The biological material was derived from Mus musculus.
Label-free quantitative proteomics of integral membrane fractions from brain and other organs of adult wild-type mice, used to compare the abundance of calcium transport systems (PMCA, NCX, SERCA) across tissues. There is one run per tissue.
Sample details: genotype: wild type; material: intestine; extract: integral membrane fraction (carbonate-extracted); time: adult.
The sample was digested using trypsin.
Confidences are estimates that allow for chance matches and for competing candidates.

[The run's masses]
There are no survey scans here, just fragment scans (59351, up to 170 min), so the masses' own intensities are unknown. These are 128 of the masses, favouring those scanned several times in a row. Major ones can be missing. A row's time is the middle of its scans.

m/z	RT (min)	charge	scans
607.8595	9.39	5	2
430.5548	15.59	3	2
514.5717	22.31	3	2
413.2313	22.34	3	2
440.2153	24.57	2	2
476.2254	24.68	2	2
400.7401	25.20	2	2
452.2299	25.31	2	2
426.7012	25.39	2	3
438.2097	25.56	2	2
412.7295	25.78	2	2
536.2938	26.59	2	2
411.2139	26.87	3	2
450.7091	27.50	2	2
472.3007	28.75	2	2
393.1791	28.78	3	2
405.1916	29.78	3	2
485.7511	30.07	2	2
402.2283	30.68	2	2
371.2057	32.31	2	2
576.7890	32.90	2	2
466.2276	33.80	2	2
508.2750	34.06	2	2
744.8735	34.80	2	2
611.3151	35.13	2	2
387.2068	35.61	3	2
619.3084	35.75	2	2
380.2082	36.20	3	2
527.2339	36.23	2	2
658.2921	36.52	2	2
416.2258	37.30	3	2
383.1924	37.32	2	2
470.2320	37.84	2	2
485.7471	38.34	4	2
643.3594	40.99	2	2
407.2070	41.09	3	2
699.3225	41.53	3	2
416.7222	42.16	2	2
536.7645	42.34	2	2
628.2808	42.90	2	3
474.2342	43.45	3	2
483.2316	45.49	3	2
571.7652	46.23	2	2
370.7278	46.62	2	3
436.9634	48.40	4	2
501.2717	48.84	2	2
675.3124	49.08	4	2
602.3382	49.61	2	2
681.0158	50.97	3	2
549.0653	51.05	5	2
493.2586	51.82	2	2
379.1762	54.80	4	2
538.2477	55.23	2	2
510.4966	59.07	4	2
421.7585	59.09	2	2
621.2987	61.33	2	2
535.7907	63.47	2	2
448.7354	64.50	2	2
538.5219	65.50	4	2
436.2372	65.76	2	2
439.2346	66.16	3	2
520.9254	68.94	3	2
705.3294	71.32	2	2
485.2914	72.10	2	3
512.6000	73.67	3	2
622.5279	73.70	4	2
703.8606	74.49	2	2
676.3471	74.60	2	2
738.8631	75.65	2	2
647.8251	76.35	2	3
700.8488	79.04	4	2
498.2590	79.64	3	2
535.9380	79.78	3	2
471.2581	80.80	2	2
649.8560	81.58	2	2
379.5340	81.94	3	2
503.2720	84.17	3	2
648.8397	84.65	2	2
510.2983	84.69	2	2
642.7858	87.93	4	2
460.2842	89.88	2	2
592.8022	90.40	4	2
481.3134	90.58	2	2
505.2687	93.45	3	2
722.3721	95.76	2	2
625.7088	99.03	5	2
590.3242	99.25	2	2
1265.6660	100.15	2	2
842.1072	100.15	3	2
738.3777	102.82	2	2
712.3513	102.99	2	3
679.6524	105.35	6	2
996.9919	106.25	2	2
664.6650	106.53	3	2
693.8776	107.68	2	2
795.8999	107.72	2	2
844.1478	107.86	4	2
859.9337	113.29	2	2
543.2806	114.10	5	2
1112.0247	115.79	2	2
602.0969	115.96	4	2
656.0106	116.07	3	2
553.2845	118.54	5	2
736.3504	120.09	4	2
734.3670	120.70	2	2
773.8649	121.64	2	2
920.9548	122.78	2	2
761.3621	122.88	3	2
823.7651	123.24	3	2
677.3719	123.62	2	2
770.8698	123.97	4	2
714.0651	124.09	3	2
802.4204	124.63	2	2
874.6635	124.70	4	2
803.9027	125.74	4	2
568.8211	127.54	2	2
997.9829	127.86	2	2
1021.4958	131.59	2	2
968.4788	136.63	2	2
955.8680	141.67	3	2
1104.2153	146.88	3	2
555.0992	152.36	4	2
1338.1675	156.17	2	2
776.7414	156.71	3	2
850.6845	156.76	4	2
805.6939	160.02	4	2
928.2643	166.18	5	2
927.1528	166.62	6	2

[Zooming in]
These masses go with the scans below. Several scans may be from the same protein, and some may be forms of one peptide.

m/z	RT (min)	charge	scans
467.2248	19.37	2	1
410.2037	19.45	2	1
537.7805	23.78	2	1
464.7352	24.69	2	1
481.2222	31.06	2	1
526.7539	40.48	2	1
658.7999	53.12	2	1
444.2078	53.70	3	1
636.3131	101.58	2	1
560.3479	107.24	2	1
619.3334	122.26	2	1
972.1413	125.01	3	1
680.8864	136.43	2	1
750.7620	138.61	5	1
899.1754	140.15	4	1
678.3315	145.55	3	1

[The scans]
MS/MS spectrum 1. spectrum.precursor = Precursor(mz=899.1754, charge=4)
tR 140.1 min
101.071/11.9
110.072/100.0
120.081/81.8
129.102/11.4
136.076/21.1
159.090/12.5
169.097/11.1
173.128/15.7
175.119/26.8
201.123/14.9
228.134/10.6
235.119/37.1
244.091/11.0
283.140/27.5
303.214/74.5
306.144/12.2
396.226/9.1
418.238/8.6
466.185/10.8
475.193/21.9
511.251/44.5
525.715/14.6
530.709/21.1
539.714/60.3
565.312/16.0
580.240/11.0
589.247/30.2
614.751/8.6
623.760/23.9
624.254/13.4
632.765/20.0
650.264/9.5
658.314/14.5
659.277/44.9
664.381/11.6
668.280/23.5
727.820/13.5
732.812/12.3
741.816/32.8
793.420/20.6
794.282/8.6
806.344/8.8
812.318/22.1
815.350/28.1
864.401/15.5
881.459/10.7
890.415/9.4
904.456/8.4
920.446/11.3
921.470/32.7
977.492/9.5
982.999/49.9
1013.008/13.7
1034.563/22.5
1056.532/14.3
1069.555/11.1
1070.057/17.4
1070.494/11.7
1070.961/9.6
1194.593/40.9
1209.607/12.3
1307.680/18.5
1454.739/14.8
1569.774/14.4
ID: HPDEAFDHEVSAFFPANLDFLC[Carbamidomethyl]LQEVFDKR
Estimated probability: 99%
Other candidates: n/a
Assigned peaks: 175.119 y1, 303.214 y2, 418.238 y3, 565.312 y4, 664.381 y5, 793.420 y6, 921.470 y7, 1034.563 y8, 1194.593 y9, 1307.680 y10, 1454.739 y11, 1569.774 y12, 982.999 y16²⁺, 1056.532 y17²⁺, 235.119 b2, 812.318 b7, 475.193 b8²⁺, 539.714 b9²⁺, 589.247 b10²⁺, 632.765 b11²⁺, 668.280 b12²⁺, 741.816 b13²⁺, 815.350 b14²⁺, 904.456 y7-NH3, 466.185 b8-H2O²⁺, 530.709 b9-H2O²⁺, 580.240 b10-H2O²⁺, 623.760 b11-H2O²⁺, 659.277 b12-H2O²⁺, 732.812 b13-H2O²⁺, 806.344 b14-H2O²⁺, 169.097 internal PA, 228.134 internal NL, 283.140 internal PAN, 306.144 internal SAF, 396.226 internal PANL, 511.251 internal PANLD, 658.314 internal PANLDF, 101.071 imm(Q), 110.072 imm(H), 120.081 imm(F)

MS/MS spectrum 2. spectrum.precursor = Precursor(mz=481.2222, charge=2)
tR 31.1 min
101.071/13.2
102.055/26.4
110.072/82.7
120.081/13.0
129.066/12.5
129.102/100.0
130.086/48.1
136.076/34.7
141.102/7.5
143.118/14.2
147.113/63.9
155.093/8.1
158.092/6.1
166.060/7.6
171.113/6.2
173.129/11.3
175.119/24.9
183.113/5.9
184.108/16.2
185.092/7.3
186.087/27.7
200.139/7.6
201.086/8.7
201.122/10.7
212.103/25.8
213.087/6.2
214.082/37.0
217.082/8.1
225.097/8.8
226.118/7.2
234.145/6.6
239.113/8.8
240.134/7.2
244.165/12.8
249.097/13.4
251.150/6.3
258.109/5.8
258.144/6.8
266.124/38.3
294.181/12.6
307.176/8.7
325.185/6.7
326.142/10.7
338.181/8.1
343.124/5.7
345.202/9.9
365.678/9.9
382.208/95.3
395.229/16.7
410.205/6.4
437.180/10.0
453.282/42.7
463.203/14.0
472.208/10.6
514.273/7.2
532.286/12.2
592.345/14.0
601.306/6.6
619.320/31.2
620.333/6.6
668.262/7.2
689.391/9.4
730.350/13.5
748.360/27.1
ID: [Formyl]-GGAESHTFK
Estimated probability: 90%
Other candidates: n/a
Assigned peaks: 147.113 y1, 294.181 y2, 395.229 y3, 532.286 y4, 619.320 y5, 748.360 y6, 410.205 y7²⁺, 214.082 b3, 343.124 b4, 668.262 b7, 129.102 y1-H2O, 130.086 y1-NH3, 514.273 y4-H2O, 601.306 y5-H2O, 730.350 y6-H2O, 365.678 y6-H2O²⁺, 186.087 a3, 258.109 internal GAE, 102.055 imm(E), 110.072 imm(H), 120.081 imm(F)

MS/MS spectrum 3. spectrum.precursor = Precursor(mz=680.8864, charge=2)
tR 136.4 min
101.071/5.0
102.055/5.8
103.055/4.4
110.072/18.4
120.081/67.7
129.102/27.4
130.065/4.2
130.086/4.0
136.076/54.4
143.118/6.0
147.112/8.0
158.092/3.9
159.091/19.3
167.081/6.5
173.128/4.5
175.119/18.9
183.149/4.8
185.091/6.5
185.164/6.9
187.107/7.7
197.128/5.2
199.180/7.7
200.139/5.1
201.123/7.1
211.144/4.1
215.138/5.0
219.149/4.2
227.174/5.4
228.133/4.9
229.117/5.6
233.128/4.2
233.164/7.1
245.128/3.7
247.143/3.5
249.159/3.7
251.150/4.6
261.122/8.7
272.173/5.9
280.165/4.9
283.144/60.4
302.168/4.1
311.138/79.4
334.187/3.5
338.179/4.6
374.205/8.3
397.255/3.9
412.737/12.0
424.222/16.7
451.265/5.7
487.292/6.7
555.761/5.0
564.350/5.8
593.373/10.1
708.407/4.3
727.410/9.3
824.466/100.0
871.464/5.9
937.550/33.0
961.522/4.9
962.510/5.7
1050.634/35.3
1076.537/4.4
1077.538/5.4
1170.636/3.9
ID: YFILPYIIYR
Estimated probability: 99%
Other candidates: n/a
Assigned peaks: 175.119 y1, 338.179 y2, 451.265 y3, 564.350 y4, 727.410 y5, 824.466 y6, 412.737 y6²⁺, 937.550 y7, 1050.634 y8, 311.138 b2, 424.222 b3, 158.092 y1-NH3, 283.144 a2, 183.149 internal LP-CO, 199.180 internal IL-CO, 211.144 internal LP, 227.174 internal IL, 233.128 internal PY-CO, 261.122 internal PY, 374.205 internal LPY, 487.292 internal ILPY, 120.081 imm(F), 136.076 imm(Y)

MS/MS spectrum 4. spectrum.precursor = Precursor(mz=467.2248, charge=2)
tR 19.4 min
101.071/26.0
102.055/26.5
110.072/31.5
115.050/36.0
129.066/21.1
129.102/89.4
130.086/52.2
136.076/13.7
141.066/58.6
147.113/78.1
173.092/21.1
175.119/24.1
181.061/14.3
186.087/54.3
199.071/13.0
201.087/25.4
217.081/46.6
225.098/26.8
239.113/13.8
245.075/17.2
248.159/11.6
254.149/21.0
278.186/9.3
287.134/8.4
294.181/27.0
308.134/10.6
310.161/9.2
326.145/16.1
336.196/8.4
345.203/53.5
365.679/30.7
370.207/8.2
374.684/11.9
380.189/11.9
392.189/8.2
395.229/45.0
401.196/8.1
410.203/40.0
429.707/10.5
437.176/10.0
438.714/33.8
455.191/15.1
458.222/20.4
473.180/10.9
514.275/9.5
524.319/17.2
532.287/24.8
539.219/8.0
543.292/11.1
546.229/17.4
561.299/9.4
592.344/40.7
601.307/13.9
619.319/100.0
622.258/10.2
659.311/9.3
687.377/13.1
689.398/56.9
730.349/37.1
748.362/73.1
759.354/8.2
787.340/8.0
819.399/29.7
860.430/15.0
Relative to scan 2, the neutral mass is about 27.99 Da lighter. Shared peaks include scan 2's y1, y2, y3, y4, y5, y6 and y7²⁺. Moved by the same mass: that scan's b3 to 186.087.
ID: GGAESHTFK
Estimated probability: 99%
Other candidates: n/a
Assigned peaks: 147.113 y1, 294.181 y2, 395.229 y3, 532.287 y4, 619.319 y5, 310.161 y5²⁺, 748.362 y6, 374.684 y6²⁺, 819.399 y7, 410.203 y7²⁺, 438.714 y8²⁺, 115.050 b2, 186.087 b3, 539.219 b6, 787.340 b8, 129.102 y1-H2O, 130.086 y1-NH3, 514.275 y4-H2O, 601.307 y5-H2O, 730.349 y6-H2O, 365.679 y6-H2O²⁺, 401.196 y7-H2O²⁺, 429.707 y8-H2O²⁺, 622.258 b7-H2O, 458.222 p-H2O²⁺, 101.071 internal GA-CO, 129.066 internal GA, 173.092 internal AE-CO, 199.071 internal ES-H2O, 201.087 internal AE, 217.081 internal ES, 225.098 internal SH, 239.113 internal HT, 308.134 internal SHT-H2O, 326.145 internal SHT, 455.191 internal ESHT, 102.055 imm(E), 110.072 imm(H)

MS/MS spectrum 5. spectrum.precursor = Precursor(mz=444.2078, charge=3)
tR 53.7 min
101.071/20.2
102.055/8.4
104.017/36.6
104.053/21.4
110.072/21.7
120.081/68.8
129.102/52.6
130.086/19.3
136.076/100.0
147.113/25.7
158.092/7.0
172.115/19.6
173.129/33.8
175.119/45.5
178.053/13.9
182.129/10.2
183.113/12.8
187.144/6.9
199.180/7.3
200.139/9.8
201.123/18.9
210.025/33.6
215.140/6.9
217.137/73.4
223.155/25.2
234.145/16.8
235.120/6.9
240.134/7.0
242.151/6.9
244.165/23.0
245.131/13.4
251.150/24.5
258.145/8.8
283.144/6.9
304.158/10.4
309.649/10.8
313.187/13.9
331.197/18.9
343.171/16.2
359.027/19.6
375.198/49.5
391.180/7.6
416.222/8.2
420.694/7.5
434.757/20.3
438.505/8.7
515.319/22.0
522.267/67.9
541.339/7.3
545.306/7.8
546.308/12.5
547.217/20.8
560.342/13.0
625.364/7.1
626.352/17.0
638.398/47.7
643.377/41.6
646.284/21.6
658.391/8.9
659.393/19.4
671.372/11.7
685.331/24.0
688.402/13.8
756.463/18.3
ID: no peptide assigned

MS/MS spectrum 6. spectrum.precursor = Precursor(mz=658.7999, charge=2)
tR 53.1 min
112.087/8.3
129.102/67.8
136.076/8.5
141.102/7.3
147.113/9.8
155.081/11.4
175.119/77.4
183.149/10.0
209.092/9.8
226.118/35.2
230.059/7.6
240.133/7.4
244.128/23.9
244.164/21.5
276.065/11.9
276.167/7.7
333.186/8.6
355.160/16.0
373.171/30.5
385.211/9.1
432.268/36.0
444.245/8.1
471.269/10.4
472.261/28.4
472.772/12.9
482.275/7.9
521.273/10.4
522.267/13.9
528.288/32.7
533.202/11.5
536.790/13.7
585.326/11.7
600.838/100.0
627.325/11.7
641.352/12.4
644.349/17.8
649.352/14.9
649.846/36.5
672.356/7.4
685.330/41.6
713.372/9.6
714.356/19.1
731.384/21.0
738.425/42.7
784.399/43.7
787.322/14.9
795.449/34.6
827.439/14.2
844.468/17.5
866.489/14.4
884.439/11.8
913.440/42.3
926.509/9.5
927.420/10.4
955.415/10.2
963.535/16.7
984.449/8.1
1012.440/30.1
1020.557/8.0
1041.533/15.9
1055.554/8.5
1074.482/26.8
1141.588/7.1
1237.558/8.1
ID: C[Carbamidomethyl]DKEVYFAER
Estimated probability: 99%
Other candidates: n/a
Assigned peaks: 175.119 y1, 522.267 y4, 685.330 y5, 784.399 y6, 913.440 y7, 1041.533 y8, 521.273 y8²⁺, 276.065 b2, 533.202 b4, 355.160 internal DKE-H2O, 373.171 internal DKE, 112.087 imm(R-NH3), 136.076 imm(Y)
Probable second peptide in the scan: NGDRGETGPAGPAGPIGPAGAR, charge 3, m/z 659.00; its peaks: 471.269 y5, 528.288 y6, 738.425 y8, 795.449 y9, 866.489 y10, 963.535 y11, 1012.440 b11, 1020.557 y12, 1237.558 b14

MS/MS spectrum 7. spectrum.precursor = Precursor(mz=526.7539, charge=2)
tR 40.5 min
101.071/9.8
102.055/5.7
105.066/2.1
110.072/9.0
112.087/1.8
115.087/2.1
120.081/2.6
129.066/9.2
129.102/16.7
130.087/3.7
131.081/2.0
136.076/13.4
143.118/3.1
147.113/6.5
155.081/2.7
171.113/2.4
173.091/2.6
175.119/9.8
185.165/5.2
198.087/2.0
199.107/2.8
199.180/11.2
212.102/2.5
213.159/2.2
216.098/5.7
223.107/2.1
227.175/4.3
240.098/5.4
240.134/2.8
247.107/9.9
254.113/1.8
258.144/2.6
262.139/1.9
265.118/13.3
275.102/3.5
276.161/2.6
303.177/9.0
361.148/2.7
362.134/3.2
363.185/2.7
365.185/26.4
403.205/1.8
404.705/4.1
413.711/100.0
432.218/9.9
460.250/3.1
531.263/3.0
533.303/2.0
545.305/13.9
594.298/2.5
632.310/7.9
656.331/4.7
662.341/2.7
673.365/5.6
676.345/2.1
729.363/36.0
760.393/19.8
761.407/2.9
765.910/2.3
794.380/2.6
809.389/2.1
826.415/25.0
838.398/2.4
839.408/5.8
ID: EYSQLEQR
Estimated probability: 99%
Other candidates: n/a
Assigned peaks: 175.119 y1, 303.177 y2, 432.218 y3, 545.305 y4, 673.365 y5, 760.393 y6, 656.331 y5-NH3, 275.102 b2-H2O, 362.134 b3-H2O, 102.055 a1, 265.118 a2, 101.071 imm(Q), 112.087 imm(R-NH3), 136.076 imm(Y)
Probable second peptide in the scan: LLPPTQNNR, charge 2, m/z 526.80; its peaks: 227.175 b2, 403.205 y3, 531.263 y4, 632.310 y5, 729.363 y6, 826.415 y7

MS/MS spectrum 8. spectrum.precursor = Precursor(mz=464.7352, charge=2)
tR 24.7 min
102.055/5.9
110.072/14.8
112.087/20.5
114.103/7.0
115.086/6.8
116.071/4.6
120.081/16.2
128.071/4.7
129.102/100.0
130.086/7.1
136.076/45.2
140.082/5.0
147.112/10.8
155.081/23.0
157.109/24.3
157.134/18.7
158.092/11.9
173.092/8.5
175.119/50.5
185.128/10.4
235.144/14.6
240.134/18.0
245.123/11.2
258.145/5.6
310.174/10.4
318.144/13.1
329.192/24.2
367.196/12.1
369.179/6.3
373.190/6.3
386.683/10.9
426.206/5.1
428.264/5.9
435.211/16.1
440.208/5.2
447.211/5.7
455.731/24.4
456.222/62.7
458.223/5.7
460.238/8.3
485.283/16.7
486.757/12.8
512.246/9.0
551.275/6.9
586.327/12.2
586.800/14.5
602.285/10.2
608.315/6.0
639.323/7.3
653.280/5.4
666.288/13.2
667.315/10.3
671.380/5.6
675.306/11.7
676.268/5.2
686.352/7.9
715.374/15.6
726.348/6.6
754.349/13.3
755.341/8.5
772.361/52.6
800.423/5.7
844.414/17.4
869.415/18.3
ID: RPYSYSR
Estimated probability: 99%
Other candidates: n/a
Assigned peaks: 175.119 y1, 512.246 y4, 675.306 y5, 772.361 y6, 386.683 y6²⁺, 667.315 b5, 754.349 b6, 157.109 y1-H2O, 158.092 y1-NH3, 245.123 y2-NH3, 755.341 y6-NH3, 639.323 a5, 455.731 p-H2O²⁺, 456.222 p-NH3²⁺, 112.087 imm(R-NH3), 136.076 imm(Y)

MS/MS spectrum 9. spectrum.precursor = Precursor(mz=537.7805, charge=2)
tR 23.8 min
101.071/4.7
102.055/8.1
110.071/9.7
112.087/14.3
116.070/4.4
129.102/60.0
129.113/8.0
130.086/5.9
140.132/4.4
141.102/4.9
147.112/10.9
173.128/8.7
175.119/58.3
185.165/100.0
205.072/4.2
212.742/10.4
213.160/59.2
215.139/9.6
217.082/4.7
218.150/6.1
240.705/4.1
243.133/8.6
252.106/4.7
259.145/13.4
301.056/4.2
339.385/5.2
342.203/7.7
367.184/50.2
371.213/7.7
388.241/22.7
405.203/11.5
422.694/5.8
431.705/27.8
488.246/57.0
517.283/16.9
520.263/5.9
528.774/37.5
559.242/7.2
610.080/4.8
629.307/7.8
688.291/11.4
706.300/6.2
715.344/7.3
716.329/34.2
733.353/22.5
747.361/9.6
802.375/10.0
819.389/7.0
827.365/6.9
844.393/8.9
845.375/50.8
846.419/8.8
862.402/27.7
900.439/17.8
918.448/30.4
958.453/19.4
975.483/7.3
ID: VLESEEGRR
Estimated probability: 99%
Other candidates: n/a
Assigned peaks: 175.119 y1, 388.241 y3, 517.283 y4, 259.145 y4²⁺, 733.353 y6, 367.184 y6²⁺, 862.402 y7, 431.705 y7²⁺, 975.483 y8, 488.246 y8²⁺, 213.160 b2, 342.203 b3, 900.439 b8, 371.213 y3-NH3, 629.307 y5-NH3, 715.344 y6-H2O, 716.329 y6-NH3, 844.393 y7-H2O, 845.375 y7-NH3, 422.694 y7-H2O²⁺, 958.453 y8-NH3, 185.165 a2, 528.774 p-H2O²⁺, 215.139 internal LE-CO, 217.082 internal ES, 243.133 internal LE, 102.055 imm(E), 112.087 imm(R-NH3), 129.113 imm(R)

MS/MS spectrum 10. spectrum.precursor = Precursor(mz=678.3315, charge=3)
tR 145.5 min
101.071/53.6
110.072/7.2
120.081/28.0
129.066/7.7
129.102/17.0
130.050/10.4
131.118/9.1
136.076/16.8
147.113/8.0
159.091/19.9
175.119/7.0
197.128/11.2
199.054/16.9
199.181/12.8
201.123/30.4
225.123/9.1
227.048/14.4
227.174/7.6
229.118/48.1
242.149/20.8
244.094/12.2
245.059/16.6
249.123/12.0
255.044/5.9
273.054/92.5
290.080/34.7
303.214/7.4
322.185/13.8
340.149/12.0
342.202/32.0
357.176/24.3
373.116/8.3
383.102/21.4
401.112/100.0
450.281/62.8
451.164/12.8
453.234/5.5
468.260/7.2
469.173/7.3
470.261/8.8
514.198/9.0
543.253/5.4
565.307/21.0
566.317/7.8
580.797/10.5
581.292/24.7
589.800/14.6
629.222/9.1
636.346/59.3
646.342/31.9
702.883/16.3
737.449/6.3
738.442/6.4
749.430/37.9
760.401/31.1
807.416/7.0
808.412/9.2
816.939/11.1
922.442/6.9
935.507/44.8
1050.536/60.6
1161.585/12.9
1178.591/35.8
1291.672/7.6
ID: C[Pyro-carbamidomethyl]EQLDLLQDWLADFRK
Estimated probability: 75%
Other candidates: n/a
Assigned peaks: 147.113 y1, 303.214 y2, 450.281 y3, 565.307 y4, 636.346 y5, 749.430 y6, 935.507 y7, 468.260 y7²⁺, 1050.536 y8, 1178.591 y9, 589.800 y9²⁺, 1291.672 y10, 646.342 y10²⁺, 702.883 y11²⁺, 760.401 y12²⁺, 816.939 y13²⁺, 273.054 b2, 401.112 b3, 514.198 b4, 629.222 b5, 129.102 y1-H2O, 580.797 y9-H2O²⁺, 581.292 y9-NH3²⁺, 255.044 b2-H2O, 383.102 b3-H2O, 245.059 a2, 373.116 a3, 199.181 internal LL-CO, 201.123 internal LD-CO, 227.174 internal LL, 229.118 internal LD, 242.149 internal QL, 244.094 internal QD, 342.202 internal LDL, 357.176 internal QLD, 470.261 internal QLDL, 543.253 internal LQDW, 101.071 imm(Q), 120.081 imm(F), 159.091 imm(W)

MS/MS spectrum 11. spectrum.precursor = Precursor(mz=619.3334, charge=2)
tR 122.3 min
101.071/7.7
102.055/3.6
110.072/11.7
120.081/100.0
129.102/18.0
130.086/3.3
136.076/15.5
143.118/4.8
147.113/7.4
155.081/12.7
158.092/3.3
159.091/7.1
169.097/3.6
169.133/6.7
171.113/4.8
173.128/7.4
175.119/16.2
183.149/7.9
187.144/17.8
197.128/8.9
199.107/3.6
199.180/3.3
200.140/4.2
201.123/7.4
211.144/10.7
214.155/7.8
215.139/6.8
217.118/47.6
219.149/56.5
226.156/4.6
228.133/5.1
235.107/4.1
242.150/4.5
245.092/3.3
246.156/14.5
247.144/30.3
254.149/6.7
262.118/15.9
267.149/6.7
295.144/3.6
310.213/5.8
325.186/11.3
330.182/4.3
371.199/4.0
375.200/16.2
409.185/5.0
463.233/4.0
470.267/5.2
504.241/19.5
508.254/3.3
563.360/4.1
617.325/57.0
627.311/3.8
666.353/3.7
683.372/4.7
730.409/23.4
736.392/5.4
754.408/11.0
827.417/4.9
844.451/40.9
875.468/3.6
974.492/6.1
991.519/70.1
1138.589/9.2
ID: VFFNILEEAR
Estimated probability: 99%
Other candidates: n/a
Assigned peaks: 175.119 y1, 246.156 y2, 375.200 y3, 504.241 y4, 617.325 y5, 730.409 y6, 844.451 y7, 991.519 y8, 1138.589 y9, 247.144 b2, 508.254 b4, 158.092 y1-NH3, 827.417 y7-NH3, 974.492 b8-H2O, 219.149 a2, 200.140 internal NI-CO, 228.133 internal NI, 262.118 internal FN, 267.149 internal FF-CO, 295.144 internal FF, 409.185 internal FFN, 102.055 imm(E), 120.081 imm(F)

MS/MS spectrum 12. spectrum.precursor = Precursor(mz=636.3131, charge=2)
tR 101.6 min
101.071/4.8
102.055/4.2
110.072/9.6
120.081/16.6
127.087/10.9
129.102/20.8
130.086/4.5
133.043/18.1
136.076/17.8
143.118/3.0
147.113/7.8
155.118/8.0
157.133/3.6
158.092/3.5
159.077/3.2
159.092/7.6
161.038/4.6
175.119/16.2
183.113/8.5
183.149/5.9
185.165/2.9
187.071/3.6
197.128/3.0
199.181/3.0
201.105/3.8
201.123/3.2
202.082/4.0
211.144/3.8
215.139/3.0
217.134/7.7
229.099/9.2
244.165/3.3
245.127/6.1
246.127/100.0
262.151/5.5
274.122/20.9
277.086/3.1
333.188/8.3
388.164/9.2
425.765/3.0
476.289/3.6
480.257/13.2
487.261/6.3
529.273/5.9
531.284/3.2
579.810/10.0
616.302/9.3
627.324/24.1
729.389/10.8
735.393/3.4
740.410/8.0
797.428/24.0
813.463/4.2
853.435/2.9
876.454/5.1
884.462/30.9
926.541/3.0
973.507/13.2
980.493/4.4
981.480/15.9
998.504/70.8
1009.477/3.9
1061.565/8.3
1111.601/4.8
ID: C[Carbamidomethyl]LNSGLFFASR
Estimated probability: 99%
Other candidates: n/a
Assigned peaks: 175.119 y1, 262.151 y2, 333.188 y3, 480.257 y4, 627.324 y5, 740.410 y6, 797.428 y7, 884.462 y8, 998.504 y9, 274.122 b2, 388.164 b3, 158.092 y1-NH3, 245.127 y2-NH3, 980.493 y9-H2O, 981.480 y9-NH3, 133.043 a1, 246.127 a2, 159.077 internal AS, 202.082 internal NS, 120.081 imm(F)
Probable second peptide in the scan: GELPFLSPEGAR, charge 2, m/z 636.83; its peaks: 187.071 b2, 529.273 y5, 616.302 y6, 729.389 y7, 876.454 y8, 973.507 y9

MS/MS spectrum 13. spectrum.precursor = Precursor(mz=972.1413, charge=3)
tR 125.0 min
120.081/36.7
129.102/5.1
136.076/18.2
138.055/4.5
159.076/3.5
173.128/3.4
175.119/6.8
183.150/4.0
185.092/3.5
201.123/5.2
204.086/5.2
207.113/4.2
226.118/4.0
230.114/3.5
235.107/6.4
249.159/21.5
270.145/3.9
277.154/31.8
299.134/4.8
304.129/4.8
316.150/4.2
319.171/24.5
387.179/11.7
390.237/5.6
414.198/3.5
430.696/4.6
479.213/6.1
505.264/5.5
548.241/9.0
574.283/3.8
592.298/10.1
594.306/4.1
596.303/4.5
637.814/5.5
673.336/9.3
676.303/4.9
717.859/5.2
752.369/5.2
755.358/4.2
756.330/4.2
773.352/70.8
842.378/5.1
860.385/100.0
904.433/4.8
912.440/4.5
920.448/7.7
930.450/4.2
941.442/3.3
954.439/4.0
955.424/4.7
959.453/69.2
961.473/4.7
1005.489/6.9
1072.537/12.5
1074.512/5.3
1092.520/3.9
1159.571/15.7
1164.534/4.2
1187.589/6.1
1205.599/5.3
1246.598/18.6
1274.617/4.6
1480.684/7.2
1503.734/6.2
ID: IYIDSPTNTSISAASFSSLVSPQGGDGSR
Estimated probability: 99%
Other candidates: n/a
Assigned peaks: 175.119 y1, 319.171 y3, 548.241 y6, 676.303 y7, 773.352 y8, 387.179 y8²⁺, 860.385 y9, 430.696 y9²⁺, 959.453 y10, 1072.537 y11, 1159.571 y12, 1246.598 y13, 277.154 b2, 390.237 b3, 505.264 b4, 592.298 b5, 904.433 b8, 1005.489 b9, 1092.520 b10, 1205.599 b11, 756.330 y8-NH3, 842.378 y9-H2O, 941.442 y10-H2O, 574.283 b5-H2O, 1074.512 b10-H2O, 1187.589 b11-H2O, 1274.617 b12-H2O, 1503.734 b15-H2O, 249.159 a2, 159.076 internal SA, 173.128 internal SI-CO, 185.092 internal SP, 201.123 internal SI, 207.113 internal SF-CO, 226.118 internal PQ, 230.114 internal SAA, 235.107 internal SF, 316.150 internal IDS, 414.198 internal PTNT, 479.213 internal YIDS, 120.081 imm(F), 136.076 imm(Y)

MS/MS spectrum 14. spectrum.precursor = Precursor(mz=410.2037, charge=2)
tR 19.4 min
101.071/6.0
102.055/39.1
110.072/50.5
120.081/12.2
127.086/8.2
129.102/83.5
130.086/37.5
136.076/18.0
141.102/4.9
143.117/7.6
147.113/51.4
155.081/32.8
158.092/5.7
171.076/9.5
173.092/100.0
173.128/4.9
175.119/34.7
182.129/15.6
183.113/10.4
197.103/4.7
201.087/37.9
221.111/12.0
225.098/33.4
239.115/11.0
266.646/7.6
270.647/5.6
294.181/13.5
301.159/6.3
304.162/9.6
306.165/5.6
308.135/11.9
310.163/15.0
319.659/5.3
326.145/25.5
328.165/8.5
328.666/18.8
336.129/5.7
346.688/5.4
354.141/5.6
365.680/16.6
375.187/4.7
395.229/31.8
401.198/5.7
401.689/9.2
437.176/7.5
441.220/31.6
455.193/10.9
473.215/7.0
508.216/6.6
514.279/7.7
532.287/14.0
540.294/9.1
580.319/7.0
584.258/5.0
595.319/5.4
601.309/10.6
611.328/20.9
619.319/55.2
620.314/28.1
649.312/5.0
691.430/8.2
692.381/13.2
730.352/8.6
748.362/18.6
Against scan 4, the neutral mass is about 114.04 Da lighter. The peaks in common include scan 4's y1, y2, y3, y4, y5, y5²⁺ and y6.
ID: AESHTFK
Estimated probability: 99%
Other candidates: n/a
Assigned peaks: 147.113 y1, 294.181 y2, 395.229 y3, 532.287 y4, 266.646 y4²⁺, 619.319 y5, 310.163 y5²⁺, 748.362 y6, 201.087 b2, 129.102 y1-H2O, 130.086 y1-NH3, 514.279 y4-H2O, 601.309 y5-H2O, 301.159 y5-H2O²⁺, 730.352 y6-H2O, 365.680 y6-H2O²⁺, 508.216 b5-H2O, 173.092 a2, 401.198 p-H2O²⁺, 401.689 p-NH3²⁺, 197.103 internal SH-CO, 225.098 internal SH, 239.115 internal HT, 308.135 internal SHT-H2O, 326.145 internal SHT, 336.129 internal ESH-H2O, 354.141 internal ESH, 473.215 internal SHTF, 102.055 imm(E), 110.072 imm(H), 120.081 imm(F)

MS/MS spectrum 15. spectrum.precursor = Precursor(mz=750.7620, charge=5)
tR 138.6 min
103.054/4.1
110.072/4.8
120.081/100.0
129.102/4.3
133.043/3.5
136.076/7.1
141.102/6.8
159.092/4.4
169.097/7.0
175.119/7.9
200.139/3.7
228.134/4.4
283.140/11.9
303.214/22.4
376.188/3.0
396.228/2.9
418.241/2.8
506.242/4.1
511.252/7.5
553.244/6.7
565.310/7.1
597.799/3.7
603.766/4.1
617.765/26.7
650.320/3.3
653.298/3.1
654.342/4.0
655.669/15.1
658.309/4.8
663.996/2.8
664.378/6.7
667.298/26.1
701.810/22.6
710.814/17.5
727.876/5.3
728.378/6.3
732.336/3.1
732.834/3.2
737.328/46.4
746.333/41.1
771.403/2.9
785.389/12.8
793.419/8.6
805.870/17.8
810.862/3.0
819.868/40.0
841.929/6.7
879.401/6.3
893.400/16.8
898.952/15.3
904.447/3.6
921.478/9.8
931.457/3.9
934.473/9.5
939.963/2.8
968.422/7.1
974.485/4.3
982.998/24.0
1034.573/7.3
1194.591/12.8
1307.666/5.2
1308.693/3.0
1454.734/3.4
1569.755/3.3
Compared with scan 1, the neutral mass is about 156.10 Da heavier. Shared peaks include scan 1's y4, y5, y6, y7, y9, y10, y11 and y16²⁺. Moved by the same mass, divided by the ion's charge: scan 1's b7 to 968.422 (b8 here), b8²⁺ to 553.244 (b9²⁺ here), b9²⁺ to 617.765 (b10²⁺ here), b10²⁺ to 667.298 (b11²⁺ here), b11²⁺ to 710.814 (b12²⁺ here).
ID: RHPDEAFDHEVSAFFPANLDFLC[Carbamidomethyl]LQEVFDKR
Estimated probability: 99%
Other candidates: n/a
Assigned peaks: 175.119 y1, 303.214 y2, 418.241 y3, 565.310 y4, 664.378 y5, 793.419 y6, 921.478 y7, 1194.591 y9, 597.799 y9²⁺, 1307.666 y10, 654.342 y10²⁺, 1454.734 y11, 727.876 y11²⁺, 785.389 y12²⁺, 841.929 y13²⁺, 898.952 y14²⁺, 934.473 y15²⁺, 982.998 y16²⁺, 655.669 y16³⁺, 506.242 b4, 968.422 b8, 553.244 b9²⁺, 617.765 b10²⁺, 667.298 b11²⁺, 710.814 b12²⁺, 746.333 b13²⁺, 819.868 b14²⁺, 893.400 b15²⁺, 904.447 y7-NH3, 974.485 y16-NH3²⁺, 701.810 b12-H2O²⁺, 737.328 b13-H2O²⁺, 810.862 b14-H2O²⁺, 141.102 internal PA-CO, 169.097 internal PA, 200.139 internal NL-CO, 228.134 internal NL, 283.140 internal PAN, 376.188 internal LDF, 511.252 internal PANLD, 110.072 imm(H), 120.081 imm(F), 133.043 imm(C(cam)), 728.378 y11²⁺+i

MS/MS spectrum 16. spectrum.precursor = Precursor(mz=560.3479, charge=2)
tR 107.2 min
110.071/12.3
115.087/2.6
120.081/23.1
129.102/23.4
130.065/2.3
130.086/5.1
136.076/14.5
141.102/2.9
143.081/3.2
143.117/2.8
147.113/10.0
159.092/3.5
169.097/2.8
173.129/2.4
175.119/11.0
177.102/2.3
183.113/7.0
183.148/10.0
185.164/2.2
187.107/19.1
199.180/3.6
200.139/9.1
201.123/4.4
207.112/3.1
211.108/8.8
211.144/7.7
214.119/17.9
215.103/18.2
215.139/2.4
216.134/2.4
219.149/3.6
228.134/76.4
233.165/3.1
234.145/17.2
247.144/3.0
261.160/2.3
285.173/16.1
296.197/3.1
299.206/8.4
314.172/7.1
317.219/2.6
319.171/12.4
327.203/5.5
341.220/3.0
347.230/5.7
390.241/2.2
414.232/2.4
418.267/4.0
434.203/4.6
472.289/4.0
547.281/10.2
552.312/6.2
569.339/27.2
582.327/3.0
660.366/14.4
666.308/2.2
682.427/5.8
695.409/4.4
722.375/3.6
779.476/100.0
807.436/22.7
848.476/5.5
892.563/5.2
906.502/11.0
ID: LNIPLPPISR
Estimated probability: 99%
Other candidates: n/a
Assigned peaks: 175.119 y1, 472.289 y4, 569.339 y5, 285.173 y5²⁺, 682.427 y6, 779.476 y7, 390.241 y7²⁺, 892.563 y8, 228.134 b2, 341.220 b3, 552.312 y5-NH3, 211.108 b2-NH3, 200.139 a2, 173.129 internal IS-CO, 183.113 internal IS-H2O, 183.148 internal IP-CO, 201.123 internal IS, 211.144 internal IP
Probable second peptide in the scan: DVVFLIDGSR, charge 2, m/z 560.80; its peaks: 215.103 b2, 314.172 b3, 319.171 y3, 547.281 y5, 660.366 y6, 807.436 y7, 906.502 y8

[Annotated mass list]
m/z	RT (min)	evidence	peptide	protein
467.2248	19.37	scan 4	GGAESHTFK	Crip1
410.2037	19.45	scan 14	AESHTFK	Crip1
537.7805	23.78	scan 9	VLESEEGRR	Smpd3
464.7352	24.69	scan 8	RPYSYSR	Smpd3
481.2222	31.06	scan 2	[Formyl]-GGAESHTFK	Crip1
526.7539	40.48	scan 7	EYSQLEQR	Myo5b
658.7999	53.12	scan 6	C[Carbamidomethyl]DKEVYFAER	Crip1
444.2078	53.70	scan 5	no label	-
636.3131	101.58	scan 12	C[Carbamidomethyl]LNSGLFFASR	Smpd3
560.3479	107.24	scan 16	LNIPLPPISR	Alg10b
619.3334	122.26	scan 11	VFFNILEEAR	Bcs1l
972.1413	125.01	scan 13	IYIDSPTNTSISAASFSSLVSPQGGDGSR	Smpd3
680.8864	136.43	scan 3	YFILPYIIYR	Alg10b
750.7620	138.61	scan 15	RHPDEAFDHEVSAFFPANLDFLC[Carbamidomethyl]LQEVFDKR	Smpd3
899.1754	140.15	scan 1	HPDEAFDHEVSAFFPANLDFLC[Carbamidomethyl]LQEVFDKR	Smpd3
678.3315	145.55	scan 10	C[Pyro-carbamidomethyl]EQLDLLQDWLADFRK (uncertain)	Smpd3, if the peptide is right

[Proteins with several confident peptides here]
- Scans 1, 8, 9, 12, 13 and 15: 6 peptides of Sphingomyelin phosphodiesterase 3 (Smpd3, Q9JJY3). These scans cover residues 93-99, 169-197, 337-367, 400-410 and 569-577 of its 655 residues. Scan 10 may belong here too.
- Scans 2, 4, 6 and 14: 3 peptides of Cysteine-rich protein 1 (Crip1, P63254). These scans cover residues 7-16 and 69-77 of its 77 residues.
- Scans 3 and 16: 2 peptides of Dol-P-Glc:Glc(2)Man(9)GlcNAc(2)-PP-Dol alpha-1,2-glucosyltransferase (Alg10b, Q3UGP8). These scans cover residues 418-437 of its 474 residues.